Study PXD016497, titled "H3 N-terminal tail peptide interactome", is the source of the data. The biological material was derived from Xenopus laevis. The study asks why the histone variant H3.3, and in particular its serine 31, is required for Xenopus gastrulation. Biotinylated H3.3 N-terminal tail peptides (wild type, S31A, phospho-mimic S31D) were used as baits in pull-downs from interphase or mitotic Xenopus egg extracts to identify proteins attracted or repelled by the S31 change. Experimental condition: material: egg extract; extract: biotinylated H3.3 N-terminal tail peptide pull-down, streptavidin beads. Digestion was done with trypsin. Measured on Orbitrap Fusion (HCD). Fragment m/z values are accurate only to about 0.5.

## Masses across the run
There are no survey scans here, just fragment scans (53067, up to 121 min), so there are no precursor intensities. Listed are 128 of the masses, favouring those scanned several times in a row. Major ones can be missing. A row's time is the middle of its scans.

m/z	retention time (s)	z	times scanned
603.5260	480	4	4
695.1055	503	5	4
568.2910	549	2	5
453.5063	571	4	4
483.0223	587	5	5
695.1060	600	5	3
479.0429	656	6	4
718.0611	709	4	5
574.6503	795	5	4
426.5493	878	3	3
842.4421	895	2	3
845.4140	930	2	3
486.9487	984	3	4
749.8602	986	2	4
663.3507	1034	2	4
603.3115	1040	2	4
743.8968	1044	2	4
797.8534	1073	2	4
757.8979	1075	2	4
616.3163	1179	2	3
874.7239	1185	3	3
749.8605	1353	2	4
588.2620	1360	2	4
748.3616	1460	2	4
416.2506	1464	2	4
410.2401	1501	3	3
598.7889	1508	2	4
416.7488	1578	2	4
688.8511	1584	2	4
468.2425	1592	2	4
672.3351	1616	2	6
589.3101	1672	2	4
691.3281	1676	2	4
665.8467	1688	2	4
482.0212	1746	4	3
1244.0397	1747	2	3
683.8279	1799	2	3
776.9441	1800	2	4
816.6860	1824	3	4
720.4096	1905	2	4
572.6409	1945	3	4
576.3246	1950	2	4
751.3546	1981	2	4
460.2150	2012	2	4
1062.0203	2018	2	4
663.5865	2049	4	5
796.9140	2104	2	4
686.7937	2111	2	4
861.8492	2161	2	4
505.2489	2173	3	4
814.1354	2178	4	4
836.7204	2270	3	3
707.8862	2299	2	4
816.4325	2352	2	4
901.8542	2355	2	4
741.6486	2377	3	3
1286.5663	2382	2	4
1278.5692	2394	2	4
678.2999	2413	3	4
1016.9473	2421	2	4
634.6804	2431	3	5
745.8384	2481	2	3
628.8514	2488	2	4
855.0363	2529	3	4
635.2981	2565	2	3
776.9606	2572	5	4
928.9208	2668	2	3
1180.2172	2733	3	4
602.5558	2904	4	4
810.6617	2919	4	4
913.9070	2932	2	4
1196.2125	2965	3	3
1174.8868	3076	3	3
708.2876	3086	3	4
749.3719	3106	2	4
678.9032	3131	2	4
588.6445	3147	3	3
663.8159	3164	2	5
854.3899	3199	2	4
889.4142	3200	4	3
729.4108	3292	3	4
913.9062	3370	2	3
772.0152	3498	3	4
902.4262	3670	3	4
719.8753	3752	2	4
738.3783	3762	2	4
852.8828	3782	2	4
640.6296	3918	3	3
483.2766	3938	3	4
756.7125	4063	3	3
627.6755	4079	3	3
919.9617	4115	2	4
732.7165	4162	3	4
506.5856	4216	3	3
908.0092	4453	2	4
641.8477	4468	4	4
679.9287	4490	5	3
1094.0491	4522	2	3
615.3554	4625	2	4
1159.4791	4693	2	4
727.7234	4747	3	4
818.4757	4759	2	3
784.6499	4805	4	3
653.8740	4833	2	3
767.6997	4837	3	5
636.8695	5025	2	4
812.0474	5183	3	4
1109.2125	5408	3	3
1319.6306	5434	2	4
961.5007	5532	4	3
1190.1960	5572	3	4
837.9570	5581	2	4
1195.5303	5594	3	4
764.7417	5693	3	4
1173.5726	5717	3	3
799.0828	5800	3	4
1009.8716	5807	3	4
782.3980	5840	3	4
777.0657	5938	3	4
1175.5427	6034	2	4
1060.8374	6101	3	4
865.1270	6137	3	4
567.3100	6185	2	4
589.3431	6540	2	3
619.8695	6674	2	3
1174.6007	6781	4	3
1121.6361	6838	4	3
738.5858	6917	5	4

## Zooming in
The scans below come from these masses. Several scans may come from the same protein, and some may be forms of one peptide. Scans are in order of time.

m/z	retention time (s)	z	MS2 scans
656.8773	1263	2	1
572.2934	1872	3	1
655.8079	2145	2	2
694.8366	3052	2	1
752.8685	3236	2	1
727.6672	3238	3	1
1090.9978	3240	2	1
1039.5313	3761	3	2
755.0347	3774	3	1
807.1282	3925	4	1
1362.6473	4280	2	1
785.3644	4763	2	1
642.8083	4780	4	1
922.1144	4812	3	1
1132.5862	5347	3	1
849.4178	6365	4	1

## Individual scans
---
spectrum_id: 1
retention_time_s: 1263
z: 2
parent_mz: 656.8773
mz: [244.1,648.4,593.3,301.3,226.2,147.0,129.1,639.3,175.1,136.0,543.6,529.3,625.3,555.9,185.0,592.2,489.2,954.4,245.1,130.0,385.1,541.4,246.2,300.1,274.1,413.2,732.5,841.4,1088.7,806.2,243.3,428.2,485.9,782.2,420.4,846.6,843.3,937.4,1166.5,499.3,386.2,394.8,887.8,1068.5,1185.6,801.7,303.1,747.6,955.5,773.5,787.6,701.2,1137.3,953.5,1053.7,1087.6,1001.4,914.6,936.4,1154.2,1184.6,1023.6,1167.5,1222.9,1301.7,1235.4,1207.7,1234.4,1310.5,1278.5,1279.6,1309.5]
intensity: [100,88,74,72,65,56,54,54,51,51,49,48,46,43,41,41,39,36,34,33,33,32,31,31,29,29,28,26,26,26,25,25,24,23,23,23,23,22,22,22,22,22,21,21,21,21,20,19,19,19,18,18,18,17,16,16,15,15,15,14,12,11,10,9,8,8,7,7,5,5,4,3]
Sequence: KPSGPSASELIVK (prob. 99%)
Protein: Histone H2B (XELAEV_18026396mg, A0A974CUE4)
Peak assignments: 129.1 -> y_1-H2O, 147.0 -> y_1, 226.2 -> b_2, 593.3 -> y_12^2+, 625.3 -> b_7, 841.4 -> b_9, 846.6 -> y_8, 936.4 -> b_10-H2O, 937.4 -> b_10-NH3, 954.4 -> b_10, 955.5 -> b_10 13C, 1087.6 -> y_11, 1166.5 -> b_12, 1184.6 -> y_12

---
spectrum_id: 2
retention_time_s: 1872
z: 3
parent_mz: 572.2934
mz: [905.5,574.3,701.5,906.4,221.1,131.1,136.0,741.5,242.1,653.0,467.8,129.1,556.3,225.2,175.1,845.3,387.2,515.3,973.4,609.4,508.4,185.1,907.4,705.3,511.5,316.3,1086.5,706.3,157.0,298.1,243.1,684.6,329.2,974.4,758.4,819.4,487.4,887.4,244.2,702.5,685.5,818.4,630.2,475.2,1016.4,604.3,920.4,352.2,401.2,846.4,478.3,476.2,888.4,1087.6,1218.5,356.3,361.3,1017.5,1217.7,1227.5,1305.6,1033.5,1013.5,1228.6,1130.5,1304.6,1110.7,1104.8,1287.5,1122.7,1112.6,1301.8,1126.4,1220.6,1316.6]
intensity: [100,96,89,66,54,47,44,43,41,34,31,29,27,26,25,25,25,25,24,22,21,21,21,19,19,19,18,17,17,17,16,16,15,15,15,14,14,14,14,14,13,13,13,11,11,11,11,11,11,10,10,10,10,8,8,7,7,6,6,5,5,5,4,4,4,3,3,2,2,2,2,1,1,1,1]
Sequence: not identified

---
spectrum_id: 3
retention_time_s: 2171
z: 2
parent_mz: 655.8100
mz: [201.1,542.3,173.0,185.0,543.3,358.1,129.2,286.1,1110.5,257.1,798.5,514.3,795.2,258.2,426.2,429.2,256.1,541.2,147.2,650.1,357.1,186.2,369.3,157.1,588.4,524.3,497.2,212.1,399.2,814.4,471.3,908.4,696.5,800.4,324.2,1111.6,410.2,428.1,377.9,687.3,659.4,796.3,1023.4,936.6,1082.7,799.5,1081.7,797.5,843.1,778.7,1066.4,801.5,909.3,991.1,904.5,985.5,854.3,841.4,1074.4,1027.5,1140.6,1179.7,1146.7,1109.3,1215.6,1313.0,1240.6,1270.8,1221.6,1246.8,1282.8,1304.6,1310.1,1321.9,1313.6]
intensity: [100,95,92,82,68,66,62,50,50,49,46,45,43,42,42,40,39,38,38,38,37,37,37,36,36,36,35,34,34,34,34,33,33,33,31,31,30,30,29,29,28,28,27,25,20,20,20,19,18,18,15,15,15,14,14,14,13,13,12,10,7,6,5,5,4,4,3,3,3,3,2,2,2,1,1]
Sequence: unidentified

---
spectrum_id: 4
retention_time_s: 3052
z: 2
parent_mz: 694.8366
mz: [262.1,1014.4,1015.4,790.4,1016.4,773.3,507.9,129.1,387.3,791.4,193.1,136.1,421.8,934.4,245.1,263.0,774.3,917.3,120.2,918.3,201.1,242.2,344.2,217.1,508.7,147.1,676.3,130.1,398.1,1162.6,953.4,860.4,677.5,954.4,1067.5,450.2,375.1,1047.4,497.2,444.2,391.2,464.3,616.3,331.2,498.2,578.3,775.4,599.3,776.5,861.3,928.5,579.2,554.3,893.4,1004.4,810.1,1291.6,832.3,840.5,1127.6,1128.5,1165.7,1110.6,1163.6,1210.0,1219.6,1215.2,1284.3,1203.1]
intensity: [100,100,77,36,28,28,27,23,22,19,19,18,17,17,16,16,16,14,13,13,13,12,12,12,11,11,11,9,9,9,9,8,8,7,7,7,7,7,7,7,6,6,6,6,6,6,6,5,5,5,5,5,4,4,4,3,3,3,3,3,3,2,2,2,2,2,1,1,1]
Sequence: FNIPGSPPESMGR (prob. 99%)
Protein: Rab GDP dissociation inhibitor (XELAEV_18017866mg, A0A974DER7)
Peak assignments: 245.1 -> b_2-NH3, 262.1 -> b_2, 375.1 -> b_3, 387.3 -> y_7^2+, 421.8 -> y_8-H2O^2+, 444.2 -> a_4, 450.2 -> y_4, 507.9 -> y_10^2+, 599.3 -> b_6-NH3, 616.3 -> b_6, 676.3 -> y_6, 773.3 -> y_7, 774.3 -> y_7 13C, 860.4 -> y_8, 861.3 -> y_8 13C, 917.3 -> y_9, 1014.4 -> y_10, 1015.4 -> y_10 13C, 1110.6 -> y_11-NH3, 1127.6 -> y_11

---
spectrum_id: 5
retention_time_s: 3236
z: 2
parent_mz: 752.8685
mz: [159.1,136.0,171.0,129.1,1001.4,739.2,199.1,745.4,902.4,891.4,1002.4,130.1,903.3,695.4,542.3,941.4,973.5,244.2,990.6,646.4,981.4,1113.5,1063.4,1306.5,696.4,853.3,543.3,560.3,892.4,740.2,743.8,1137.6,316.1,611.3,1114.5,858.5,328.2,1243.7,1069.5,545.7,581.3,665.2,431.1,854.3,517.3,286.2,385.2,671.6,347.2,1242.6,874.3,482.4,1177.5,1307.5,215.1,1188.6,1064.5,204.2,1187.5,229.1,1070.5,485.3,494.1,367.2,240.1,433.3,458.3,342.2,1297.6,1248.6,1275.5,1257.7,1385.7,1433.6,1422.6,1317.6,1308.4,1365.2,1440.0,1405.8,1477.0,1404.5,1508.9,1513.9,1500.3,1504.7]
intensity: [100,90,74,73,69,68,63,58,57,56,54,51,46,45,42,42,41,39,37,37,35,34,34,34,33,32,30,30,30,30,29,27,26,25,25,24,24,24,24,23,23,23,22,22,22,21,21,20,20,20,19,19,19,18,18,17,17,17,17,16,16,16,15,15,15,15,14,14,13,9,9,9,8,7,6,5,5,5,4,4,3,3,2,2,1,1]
Sequence: VVEGM(ox)DIVENLDR (prob. 99%)
Protein: Peptidyl-prolyl cis-trans isomerase (ppia.S, Q8AVP8)
Peak assignments: 171.0 -> a_2, 199.1 -> b_2, 328.2 -> b_3, 367.2 -> b_4-H2O, 385.2 -> b_4, 517.3 -> y_4, 646.4 -> y_5, 743.8 -> p-H2O^2+, 745.4 -> y_6, 858.5 -> y_7, 973.5 -> y_8, 1177.5 -> y_10, 1306.5 -> y_11, 1307.5 -> y_11 13C, 1405.8 -> y_12

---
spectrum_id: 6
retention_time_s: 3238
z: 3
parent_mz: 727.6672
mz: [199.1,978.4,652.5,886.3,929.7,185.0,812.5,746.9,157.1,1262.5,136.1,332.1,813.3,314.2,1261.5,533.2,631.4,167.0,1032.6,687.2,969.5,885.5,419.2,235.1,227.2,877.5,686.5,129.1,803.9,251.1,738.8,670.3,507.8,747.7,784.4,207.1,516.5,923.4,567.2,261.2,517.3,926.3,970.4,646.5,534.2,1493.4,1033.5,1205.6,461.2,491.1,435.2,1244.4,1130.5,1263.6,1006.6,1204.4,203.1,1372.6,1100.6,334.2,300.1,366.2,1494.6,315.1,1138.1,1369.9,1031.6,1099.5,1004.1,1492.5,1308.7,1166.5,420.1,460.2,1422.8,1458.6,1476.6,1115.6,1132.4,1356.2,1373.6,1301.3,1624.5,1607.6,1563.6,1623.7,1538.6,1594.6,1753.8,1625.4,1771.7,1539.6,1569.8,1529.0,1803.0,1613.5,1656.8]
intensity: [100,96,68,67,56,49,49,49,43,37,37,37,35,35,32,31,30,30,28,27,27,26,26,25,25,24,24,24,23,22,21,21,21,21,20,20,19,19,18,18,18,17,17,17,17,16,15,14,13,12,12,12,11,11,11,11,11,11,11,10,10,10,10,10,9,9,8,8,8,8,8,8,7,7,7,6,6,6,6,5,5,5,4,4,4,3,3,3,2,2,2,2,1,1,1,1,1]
Sequence: IIPSFMCQGGDFTNHNGTGGK (prob. 99%)
Protein: Peptidyl-prolyl cis-trans isomerase (ppia.S, Q8AVP8)
Peak assignments: 129.1 -> y_1-H2O, 199.1 -> a_2, 227.2 -> b_2, 261.2 -> y_3, 419.2 -> y_5, 420.1 -> y_5 13C, 507.8 -> y_10-H2O^2+, 533.2 -> y_6, 631.4 -> y_13^2+, 652.5 -> y_19^3+, 670.3 -> y_7, 686.5 -> y_14-H2O^2+, 746.9 -> y_15^2+, 784.4 -> y_8, 812.5 -> y_16^2+, 885.5 -> y_9, 886.3 -> y_17^2+, 929.7 -> y_18^2+, 978.4 -> y_19^2+, 1032.6 -> y_10, 1033.5 -> y_10 13C, 1132.4 -> b_11-NH3, 1204.4 -> y_12, 1261.5 -> y_13, 1372.6 -> y_14-NH3, 1373.6 -> y_14-NH3 13C, 1492.5 -> y_15, 1623.7 -> y_16, 1624.5 -> y_16 13C, 1753.8 -> y_17-NH3

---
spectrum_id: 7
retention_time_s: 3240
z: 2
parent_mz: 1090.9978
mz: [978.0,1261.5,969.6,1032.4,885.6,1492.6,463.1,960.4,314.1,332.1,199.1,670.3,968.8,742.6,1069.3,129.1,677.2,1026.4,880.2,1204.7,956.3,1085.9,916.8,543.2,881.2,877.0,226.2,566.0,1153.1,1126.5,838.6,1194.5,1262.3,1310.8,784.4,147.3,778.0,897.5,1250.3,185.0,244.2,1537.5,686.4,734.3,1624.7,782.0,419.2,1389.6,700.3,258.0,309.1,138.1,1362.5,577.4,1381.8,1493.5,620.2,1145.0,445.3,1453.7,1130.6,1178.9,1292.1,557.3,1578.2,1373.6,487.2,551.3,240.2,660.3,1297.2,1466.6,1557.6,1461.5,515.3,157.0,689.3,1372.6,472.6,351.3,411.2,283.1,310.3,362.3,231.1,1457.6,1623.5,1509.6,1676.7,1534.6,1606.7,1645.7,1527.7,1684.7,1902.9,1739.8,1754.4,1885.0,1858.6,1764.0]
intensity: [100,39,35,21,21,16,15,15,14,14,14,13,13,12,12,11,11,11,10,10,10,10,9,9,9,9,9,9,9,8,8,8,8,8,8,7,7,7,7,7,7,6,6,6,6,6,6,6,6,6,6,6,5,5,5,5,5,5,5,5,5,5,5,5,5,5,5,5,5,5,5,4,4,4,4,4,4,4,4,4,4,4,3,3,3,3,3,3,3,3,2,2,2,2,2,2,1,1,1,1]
The same neutral mass as scan 6, at another charge and at about the same time. Recurring here: scan 6's y_5, y_7, y_8, y_10, y_12, y_13, y_15 and y_19^2+.
Sequence: IIPSFMCQGGDFTNHNGTGGK (prob. 99%)
Protein: Peptidyl-prolyl cis-trans isomerase (ppia.S, Q8AVP8)
Peak assignments: 129.1 -> y_1-H2O, 147.3 -> y_1, 199.1 -> a_2, 244.2 -> y_3-NH3, 362.3 -> y_4, 411.2 -> b_4, 419.2 -> y_5, 515.3 -> y_6-H2O, 670.3 -> y_7, 689.3 -> b_6, 784.4 -> y_8, 877.0 -> y_17-H2O^2+, 885.6 -> y_9 or y_17^2+, 960.4 -> b_9-NH3, 978.0 -> y_19^2+, 1032.4 -> y_10, 1130.6 -> y_11-NH3, 1204.7 -> y_12, 1261.5 -> y_13, 1262.3 -> y_13 13C, 1372.6 -> y_14-NH3, 1389.6 -> y_14, 1492.6 -> y_15, 1606.7 -> y_16-NH3, 1902.9 -> b_18-H2O

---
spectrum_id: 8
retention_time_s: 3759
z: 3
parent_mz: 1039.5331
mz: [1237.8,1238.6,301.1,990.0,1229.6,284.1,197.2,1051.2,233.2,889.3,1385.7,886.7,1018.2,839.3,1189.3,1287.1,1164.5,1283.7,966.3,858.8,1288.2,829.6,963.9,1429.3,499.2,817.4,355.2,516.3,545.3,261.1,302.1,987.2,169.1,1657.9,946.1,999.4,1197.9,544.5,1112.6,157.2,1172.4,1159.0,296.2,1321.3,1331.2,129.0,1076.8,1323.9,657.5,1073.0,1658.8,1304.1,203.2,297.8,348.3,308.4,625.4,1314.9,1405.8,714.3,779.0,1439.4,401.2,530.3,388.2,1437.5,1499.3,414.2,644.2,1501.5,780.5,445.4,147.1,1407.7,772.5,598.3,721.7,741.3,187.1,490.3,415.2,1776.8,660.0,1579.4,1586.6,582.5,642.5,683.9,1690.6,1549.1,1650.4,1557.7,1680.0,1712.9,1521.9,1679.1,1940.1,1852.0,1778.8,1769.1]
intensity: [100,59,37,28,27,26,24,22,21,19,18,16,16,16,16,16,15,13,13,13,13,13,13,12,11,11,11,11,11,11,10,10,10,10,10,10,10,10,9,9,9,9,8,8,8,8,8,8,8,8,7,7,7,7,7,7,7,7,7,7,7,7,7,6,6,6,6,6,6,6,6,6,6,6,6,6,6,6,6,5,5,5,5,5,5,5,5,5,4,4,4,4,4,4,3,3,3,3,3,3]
Sequence: FLSPVVPNYDNVNPNYHKEPYLQQLK (prob. 99%)
Protein: Eukaryotic translation initiation factor 3 subunit L (eif3l, Q8AVJ0)
Peak assignments: 129.0 -> y_1-H2O, 147.1 -> y_1, 233.2 -> a_2, 261.1 -> b_2, 388.2 -> y_3, 499.2 -> y_4-NH3, 516.3 -> y_4, 779.0 -> b_14^2+, 829.6 -> y_13^2+, 886.7 -> y_14^2+, 889.3 -> y_7, 999.4 -> b_9-H2O, 1018.2 -> y_8, 1189.3 -> y_19^2+, 1237.8 -> y_20^2+, 1283.7 -> y_10, 1287.1 -> y_21^2+, 1385.7 -> y_23^2+, 1657.9 -> y_13, 1658.8 -> y_13 13C

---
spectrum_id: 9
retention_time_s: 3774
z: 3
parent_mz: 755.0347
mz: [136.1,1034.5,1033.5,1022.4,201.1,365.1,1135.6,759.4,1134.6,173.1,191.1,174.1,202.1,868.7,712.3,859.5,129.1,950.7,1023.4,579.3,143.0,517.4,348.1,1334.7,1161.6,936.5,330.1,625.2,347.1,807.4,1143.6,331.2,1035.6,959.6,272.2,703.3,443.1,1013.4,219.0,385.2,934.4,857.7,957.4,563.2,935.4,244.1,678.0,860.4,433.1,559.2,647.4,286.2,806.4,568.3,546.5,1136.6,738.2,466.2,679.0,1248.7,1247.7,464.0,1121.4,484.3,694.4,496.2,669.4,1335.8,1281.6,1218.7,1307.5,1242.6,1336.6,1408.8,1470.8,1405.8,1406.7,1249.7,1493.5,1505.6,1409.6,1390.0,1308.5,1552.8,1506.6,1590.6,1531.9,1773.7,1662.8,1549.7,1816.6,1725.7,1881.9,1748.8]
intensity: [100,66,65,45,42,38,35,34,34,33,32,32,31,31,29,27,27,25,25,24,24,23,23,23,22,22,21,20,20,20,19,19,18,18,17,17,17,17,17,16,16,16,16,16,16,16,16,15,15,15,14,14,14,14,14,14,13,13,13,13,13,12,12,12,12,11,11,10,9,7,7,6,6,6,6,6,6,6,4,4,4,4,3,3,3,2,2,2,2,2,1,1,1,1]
Sequence: NSYYGGESASITPLEDLYKR (prob. 99%)
Protein: Rab GDP dissociation inhibitor (XELAEV_18017866mg, A0A974DER7)
Peak assignments: 136.1 -> imm(Y), 286.2 -> y_2-NH3, 347.1 -> b_3-H2O, 348.1 -> b_3-NH3, 365.1 -> b_3, 466.2 -> y_3, 517.4 -> y_8^2+, 579.3 -> y_4, 625.2 -> b_6-NH3, 694.4 -> y_5, 703.3 -> y_12^2+, 806.4 -> y_6-NH3, 859.5 -> y_16-H2O^2+, 868.7 -> y_16^2+, 936.5 -> y_7, 1033.5 -> y_8, 1134.6 -> y_9, 1247.7 -> y_10, 1334.7 -> y_11, 1335.8 -> y_11 13C, 1405.8 -> y_12, 1406.7 -> y_12 13C

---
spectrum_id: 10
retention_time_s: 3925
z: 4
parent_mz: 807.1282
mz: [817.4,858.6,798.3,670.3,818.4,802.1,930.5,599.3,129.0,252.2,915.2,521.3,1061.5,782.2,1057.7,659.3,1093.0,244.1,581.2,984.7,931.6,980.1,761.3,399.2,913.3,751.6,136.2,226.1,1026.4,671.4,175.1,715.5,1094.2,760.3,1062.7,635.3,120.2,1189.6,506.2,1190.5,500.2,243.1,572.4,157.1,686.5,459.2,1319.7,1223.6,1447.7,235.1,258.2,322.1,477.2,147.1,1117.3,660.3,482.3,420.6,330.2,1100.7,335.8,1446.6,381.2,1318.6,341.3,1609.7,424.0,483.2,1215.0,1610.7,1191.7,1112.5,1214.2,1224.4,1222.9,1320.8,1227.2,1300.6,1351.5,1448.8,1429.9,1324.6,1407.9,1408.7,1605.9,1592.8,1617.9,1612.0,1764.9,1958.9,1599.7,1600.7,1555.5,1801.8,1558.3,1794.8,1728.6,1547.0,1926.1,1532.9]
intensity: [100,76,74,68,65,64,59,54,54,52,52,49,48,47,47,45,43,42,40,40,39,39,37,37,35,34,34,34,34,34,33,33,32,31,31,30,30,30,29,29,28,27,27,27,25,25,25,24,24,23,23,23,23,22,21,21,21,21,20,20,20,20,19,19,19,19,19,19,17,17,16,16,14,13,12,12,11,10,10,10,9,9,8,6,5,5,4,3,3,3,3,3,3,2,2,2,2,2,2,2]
Sequence: NHFTVAQNEAFDNQYQEQMLGTSLHFR (prob. 99%)
Protein: Sulfotransferase (MGC85017, Q5EAW0)
Peak assignments: 120.2 -> imm(F), 136.2 -> imm(Y), 157.1 -> y_1-H2O, 175.1 -> y_1, 235.1 -> b_2-NH3, 252.2 -> b_2, 322.1 -> y_2, 330.2 -> y_5^2+, 335.8 -> b_6^2+, 381.2 -> b_3-H2O, 399.2 -> b_3, 459.2 -> y_3, 500.2 -> b_4, 521.3 -> b_9^2+, 572.4 -> y_4, 581.2 -> b_5-H2O, 599.3 -> b_5, 659.3 -> y_5, 660.3 -> y_5 13C, 670.3 -> b_6, 671.4 -> b_6 13C, 760.3 -> y_6, 798.3 -> b_7, 817.4 -> y_7, 818.4 -> y_7 13C, 930.5 -> y_8, 931.6 -> y_8 13C, 1057.7 -> y_17^2+, 1061.5 -> y_9, 1062.7 -> y_9 13C, 1093.0 -> y_18^2+, 1112.5 -> b_10, 1189.6 -> y_10, 1215.0 -> y_20^2+, 1300.6 -> y_11-H2O, 1318.6 -> y_11, 1446.6 -> y_12, 1592.8 -> y_13-NH3, 1599.7 -> b_14-NH3, 1600.7 -> b_14-NH3 13C, 1609.7 -> y_13, 1610.7 -> y_13 13C

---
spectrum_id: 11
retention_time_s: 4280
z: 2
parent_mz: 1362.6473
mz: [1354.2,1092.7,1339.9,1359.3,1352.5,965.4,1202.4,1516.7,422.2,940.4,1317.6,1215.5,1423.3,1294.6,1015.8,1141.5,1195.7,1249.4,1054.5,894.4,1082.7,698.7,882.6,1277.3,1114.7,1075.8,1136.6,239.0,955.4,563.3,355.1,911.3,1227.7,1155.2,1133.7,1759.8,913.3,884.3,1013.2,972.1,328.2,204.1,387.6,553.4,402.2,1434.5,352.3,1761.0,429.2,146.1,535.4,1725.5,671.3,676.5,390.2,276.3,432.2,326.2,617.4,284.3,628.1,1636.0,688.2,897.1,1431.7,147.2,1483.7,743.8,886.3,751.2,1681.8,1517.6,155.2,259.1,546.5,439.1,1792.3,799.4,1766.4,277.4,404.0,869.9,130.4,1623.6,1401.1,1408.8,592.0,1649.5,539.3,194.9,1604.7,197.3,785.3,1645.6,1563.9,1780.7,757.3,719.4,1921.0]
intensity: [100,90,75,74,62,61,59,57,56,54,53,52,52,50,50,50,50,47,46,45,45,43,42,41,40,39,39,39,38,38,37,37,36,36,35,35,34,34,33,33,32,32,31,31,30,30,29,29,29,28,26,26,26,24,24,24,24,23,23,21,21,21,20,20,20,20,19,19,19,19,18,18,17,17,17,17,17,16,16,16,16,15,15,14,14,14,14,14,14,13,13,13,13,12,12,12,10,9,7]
Sequence: HTGPGILSMANAGSNTNGSQFFICTAK (prob. 98%)
Protein: Peptidyl-prolyl cis-trans isomerase (ppia.S, Q8AVP8)
Peak assignments: 239.0 -> b_2, 422.2 -> y_4, 432.2 -> b_5-H2O, 563.3 -> b_6, 676.5 -> b_7, 884.3 -> b_19^2+, 894.4 -> b_9, 965.4 -> b_10, 1215.5 -> y_11, 1294.6 -> b_14, 1517.6 -> y_14, 1623.6 -> b_17, 1645.6 -> y_16, 1759.8 -> y_17

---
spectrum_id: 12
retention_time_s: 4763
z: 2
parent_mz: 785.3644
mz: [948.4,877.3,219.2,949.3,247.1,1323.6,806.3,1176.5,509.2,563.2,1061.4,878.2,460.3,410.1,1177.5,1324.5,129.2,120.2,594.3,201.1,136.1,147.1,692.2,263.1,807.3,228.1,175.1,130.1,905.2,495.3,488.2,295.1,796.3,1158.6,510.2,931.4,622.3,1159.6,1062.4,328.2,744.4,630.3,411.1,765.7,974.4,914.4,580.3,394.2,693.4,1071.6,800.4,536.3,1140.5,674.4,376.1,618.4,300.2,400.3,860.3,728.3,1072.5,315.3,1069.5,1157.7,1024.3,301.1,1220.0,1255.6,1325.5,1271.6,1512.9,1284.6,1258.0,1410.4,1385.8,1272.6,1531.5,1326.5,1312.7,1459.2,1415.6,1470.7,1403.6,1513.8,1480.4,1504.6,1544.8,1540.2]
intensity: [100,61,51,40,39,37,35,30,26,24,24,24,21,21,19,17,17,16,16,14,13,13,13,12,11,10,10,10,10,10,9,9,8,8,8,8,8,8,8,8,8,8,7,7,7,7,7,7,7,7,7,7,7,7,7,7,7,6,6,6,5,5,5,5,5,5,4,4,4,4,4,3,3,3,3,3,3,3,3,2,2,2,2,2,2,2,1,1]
Sequence: VFFDIAANECPMGR (prob. 99%)
Protein: Peptidyl-prolyl cis-trans isomerase (ppia.S, Q8AVP8)
Peak assignments: 120.2 -> imm(F), 175.1 -> y_1, 219.2 -> a_2, 247.1 -> b_2, 376.1 -> b_3-H2O, 394.2 -> b_3, 460.3 -> y_4, 509.2 -> b_4, 510.2 -> b_4 13C, 563.2 -> y_5, 594.3 -> a_5, 622.3 -> b_5, 692.2 -> y_6, 693.4 -> b_6, 806.3 -> y_7, 807.3 -> y_7 13C, 877.3 -> y_8, 878.2 -> y_8 13C, 931.4 -> y_9-NH3, 948.4 -> y_9, 949.3 -> y_9 13C, 1061.4 -> y_10, 1062.4 -> y_10 13C, 1176.5 -> y_11, 1177.5 -> y_11 13C, 1323.6 -> y_12, 1324.5 -> y_12 13C, 1470.7 -> y_13

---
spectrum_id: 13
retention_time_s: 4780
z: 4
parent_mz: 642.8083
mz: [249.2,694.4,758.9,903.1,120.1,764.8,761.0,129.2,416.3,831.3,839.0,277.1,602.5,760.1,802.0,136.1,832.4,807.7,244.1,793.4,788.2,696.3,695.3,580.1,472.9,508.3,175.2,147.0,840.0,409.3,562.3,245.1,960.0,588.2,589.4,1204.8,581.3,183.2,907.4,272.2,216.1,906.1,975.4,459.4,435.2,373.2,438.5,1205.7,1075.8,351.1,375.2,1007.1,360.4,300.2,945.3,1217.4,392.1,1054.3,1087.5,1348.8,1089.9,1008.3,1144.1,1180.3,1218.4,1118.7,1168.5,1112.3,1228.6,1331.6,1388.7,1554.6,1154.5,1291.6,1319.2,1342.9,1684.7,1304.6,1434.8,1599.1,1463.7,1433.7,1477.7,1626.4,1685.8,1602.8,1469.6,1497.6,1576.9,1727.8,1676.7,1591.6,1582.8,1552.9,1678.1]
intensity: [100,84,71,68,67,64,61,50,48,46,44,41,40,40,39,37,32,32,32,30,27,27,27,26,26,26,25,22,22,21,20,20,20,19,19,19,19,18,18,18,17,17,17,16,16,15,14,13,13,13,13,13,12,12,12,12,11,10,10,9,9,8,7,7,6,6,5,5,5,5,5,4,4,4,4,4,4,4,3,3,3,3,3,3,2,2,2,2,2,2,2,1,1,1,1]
Sequence: FEENMIKDEDIEMLHSVVSFR (prob. 99%)
Protein: Sulfotransferase (MGC85017, Q5EAW0)
Peak assignments: 120.1 -> imm(F), 175.2 -> y_1, 249.2 -> a_2, 277.1 -> b_2, 392.1 -> y_3-NH3, 409.3 -> y_3, 416.3 -> y_7^2+, 472.9 -> y_8^2+, 508.3 -> y_4, 602.5 -> y_15^3+ or y_10^2+, 694.4 -> y_6, 695.3 -> y_6 13C, 764.8 -> y_19^3+, 807.7 -> y_20^3+, 831.3 -> y_7, 839.0 -> y_14^2+, 903.1 -> y_15^2+, 1075.8 -> y_9, 1204.8 -> y_10, 1205.7 -> y_10 13C, 1676.7 -> y_14

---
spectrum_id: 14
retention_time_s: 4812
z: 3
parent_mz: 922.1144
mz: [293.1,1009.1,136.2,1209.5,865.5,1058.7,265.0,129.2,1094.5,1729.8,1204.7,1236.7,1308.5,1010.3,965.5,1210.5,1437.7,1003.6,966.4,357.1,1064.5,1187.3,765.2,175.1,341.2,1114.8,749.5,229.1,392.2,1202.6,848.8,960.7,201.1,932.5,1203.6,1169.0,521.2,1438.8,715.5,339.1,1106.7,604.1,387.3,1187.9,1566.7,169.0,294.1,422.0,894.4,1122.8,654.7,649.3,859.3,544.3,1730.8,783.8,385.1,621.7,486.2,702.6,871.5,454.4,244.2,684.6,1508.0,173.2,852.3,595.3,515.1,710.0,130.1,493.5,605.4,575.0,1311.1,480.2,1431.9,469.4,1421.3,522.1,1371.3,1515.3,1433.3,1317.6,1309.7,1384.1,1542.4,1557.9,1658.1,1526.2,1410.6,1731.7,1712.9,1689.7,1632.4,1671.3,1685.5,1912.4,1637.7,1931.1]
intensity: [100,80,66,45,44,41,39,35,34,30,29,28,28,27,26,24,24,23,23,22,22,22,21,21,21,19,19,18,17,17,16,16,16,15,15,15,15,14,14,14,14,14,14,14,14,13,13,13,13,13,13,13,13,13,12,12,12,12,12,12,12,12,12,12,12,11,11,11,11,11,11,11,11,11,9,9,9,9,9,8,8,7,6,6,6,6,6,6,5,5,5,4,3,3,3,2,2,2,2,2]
Sequence: YEVEQVSSIYEEVDEAEYSKLVR (prob. 99%)
Protein: DNA polymerase alpha catalytic subunit (pola1, Q9DE46)
Peak assignments: 175.1 -> y_1, 265.0 -> a_2, 293.1 -> b_2, 387.3 -> y_3, 392.2 -> b_3, 480.2 -> y_12^3+, 521.2 -> b_4, 605.4 -> y_10^2+, 649.3 -> b_5, 654.7 -> y_11^2+, 783.8 -> y_13^2+, 865.5 -> y_14^2+, 894.4 -> y_7, 965.5 -> y_8, 1009.1 -> y_17^2+, 1058.7 -> y_18^2+, 1094.5 -> y_9, 1122.8 -> y_19^2+, 1187.3 -> y_20^2+, 1209.5 -> y_10, 1210.5 -> y_10 13C, 1236.7 -> y_21^2+, 1308.5 -> y_11, 1309.7 -> y_11 13C, 1437.7 -> y_12, 1438.8 -> y_12 13C, 1566.7 -> y_13, 1712.9 -> y_14-NH3, 1729.8 -> y_14, 1730.8 -> y_14 13C

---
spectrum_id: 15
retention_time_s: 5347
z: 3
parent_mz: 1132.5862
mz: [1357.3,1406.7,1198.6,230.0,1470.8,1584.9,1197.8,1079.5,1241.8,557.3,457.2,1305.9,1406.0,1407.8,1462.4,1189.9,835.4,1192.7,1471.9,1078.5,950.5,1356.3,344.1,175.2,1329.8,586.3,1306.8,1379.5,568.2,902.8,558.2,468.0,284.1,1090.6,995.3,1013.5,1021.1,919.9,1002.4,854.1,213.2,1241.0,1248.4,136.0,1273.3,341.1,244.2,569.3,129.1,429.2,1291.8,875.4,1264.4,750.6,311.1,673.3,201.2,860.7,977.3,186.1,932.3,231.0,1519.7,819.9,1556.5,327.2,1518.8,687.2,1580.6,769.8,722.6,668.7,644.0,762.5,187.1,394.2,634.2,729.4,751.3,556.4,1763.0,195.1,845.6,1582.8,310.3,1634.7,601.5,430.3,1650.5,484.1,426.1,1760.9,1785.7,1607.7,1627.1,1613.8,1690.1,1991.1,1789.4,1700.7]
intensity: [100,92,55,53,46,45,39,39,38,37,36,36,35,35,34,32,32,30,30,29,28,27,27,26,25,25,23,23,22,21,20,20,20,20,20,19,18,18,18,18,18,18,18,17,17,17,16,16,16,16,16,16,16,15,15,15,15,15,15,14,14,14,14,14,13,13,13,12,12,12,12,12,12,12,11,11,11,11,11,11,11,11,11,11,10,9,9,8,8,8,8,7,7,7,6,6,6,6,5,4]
Sequence: TQGGIEVTESPGLTHQQLLSQIQDYDGLIVR (prob. 99%)
Protein: D-3-phosphoglycerate dehydrogenase (phgdh.S, A1L3N1)
Peak assignments: 136.0 -> imm(Y), 175.2 -> y_1, 230.0 -> b_2, 327.2 -> b_4-NH3, 344.1 -> b_4, 429.2 -> a_5, 457.2 -> b_5, 557.3 -> y_5, 568.2 -> b_6-H2O, 586.3 -> b_6, 835.4 -> y_7, 950.5 -> y_8, 1002.4 -> b_10, 1013.5 -> y_17^2+, 1078.5 -> y_9, 1197.8 -> y_21^2+, 1305.9 -> y_23^2+, 1356.3 -> y_24^2+, 1406.0 -> y_25^2+, 1406.7 -> y_12, 1407.8 -> y_12 13C, 1519.7 -> y_13, 1760.9 -> y_15

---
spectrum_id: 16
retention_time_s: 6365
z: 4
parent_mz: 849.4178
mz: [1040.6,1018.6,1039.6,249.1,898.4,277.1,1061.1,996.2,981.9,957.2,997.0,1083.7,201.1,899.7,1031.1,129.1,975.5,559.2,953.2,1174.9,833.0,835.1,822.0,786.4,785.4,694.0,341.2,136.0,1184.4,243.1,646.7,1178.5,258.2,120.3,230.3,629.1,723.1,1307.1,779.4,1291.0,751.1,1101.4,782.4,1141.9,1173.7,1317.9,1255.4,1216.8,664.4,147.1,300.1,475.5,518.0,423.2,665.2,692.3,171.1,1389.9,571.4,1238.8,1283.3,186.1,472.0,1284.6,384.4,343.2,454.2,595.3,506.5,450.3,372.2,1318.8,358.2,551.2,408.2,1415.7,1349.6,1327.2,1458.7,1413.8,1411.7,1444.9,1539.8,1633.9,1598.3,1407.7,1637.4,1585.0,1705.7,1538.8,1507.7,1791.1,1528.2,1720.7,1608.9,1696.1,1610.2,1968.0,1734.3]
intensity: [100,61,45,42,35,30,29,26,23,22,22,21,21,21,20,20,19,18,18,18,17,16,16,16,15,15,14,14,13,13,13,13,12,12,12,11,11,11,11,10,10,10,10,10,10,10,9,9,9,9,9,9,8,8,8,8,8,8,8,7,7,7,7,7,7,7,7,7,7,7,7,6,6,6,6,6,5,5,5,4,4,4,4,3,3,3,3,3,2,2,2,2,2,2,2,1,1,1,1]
Sequence: no peptide assigned

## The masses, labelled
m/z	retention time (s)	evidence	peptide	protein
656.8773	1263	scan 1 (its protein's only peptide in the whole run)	KPSGPSASELIVK	Histone H2B (A0A974CUE4) (rests on one peptide)
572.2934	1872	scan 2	unlabelled	-
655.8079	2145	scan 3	unlabelled	-
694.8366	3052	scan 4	FNIPGSPPESMGR	Rab GDP dissociation inhibitor (A0A974DER7)
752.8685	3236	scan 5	VVEGM(ox)DIVENLDR	ppia.S
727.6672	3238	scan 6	IIPSFMCQGGDFTNHNGTGGK	ppia.S
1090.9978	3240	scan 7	IIPSFMCQGGDFTNHNGTGGK	ppia.S
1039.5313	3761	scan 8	FLSPVVPNYDNVNPNYHKEPYLQQLK	eif3l
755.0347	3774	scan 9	NSYYGGESASITPLEDLYKR	Rab GDP dissociation inhibitor (A0A974DER7)
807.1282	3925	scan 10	NHFTVAQNEAFDNQYQEQMLGTSLHFR	Sulfotransferase (Q5EAW0)
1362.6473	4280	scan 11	HTGPGILSMANAGSNTNGSQFFICTAK	ppia.S
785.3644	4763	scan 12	VFFDIAANECPMGR	ppia.S
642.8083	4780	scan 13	FEENMIKDEDIEMLHSVVSFR	Sulfotransferase (Q5EAW0)
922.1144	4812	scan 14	YEVEQVSSIYEEVDEAEYSKLVR	pola1
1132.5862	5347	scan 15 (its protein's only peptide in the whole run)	TQGGIEVTESPGLTHQQLLSQIQDYDGLIVR	phgdh.S (rests on one peptide)
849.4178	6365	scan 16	unlabelled	-

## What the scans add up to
- Scans 4 and 9: 2 peptides of Rab GDP dissociation inhibitor (XELAEV_18017866mg, A0A974DER7). These scans cover residues 36-68 of its 446 residues.
- Scans 5, 6, 7, 11 and 12: 4 peptides of Peptidyl-prolyl cis-trans isomerase (ppia.S, Q8AVP8). These scans cover residues 6-19, 56-76, 92-118 and 132-144 of its 164 residues.
- Scans 10 and 13: 2 peptides of Sulfotransferase (MGC85017, Q5EAW0). These scans cover residues 4-24 and 274-300 of its 303 residues.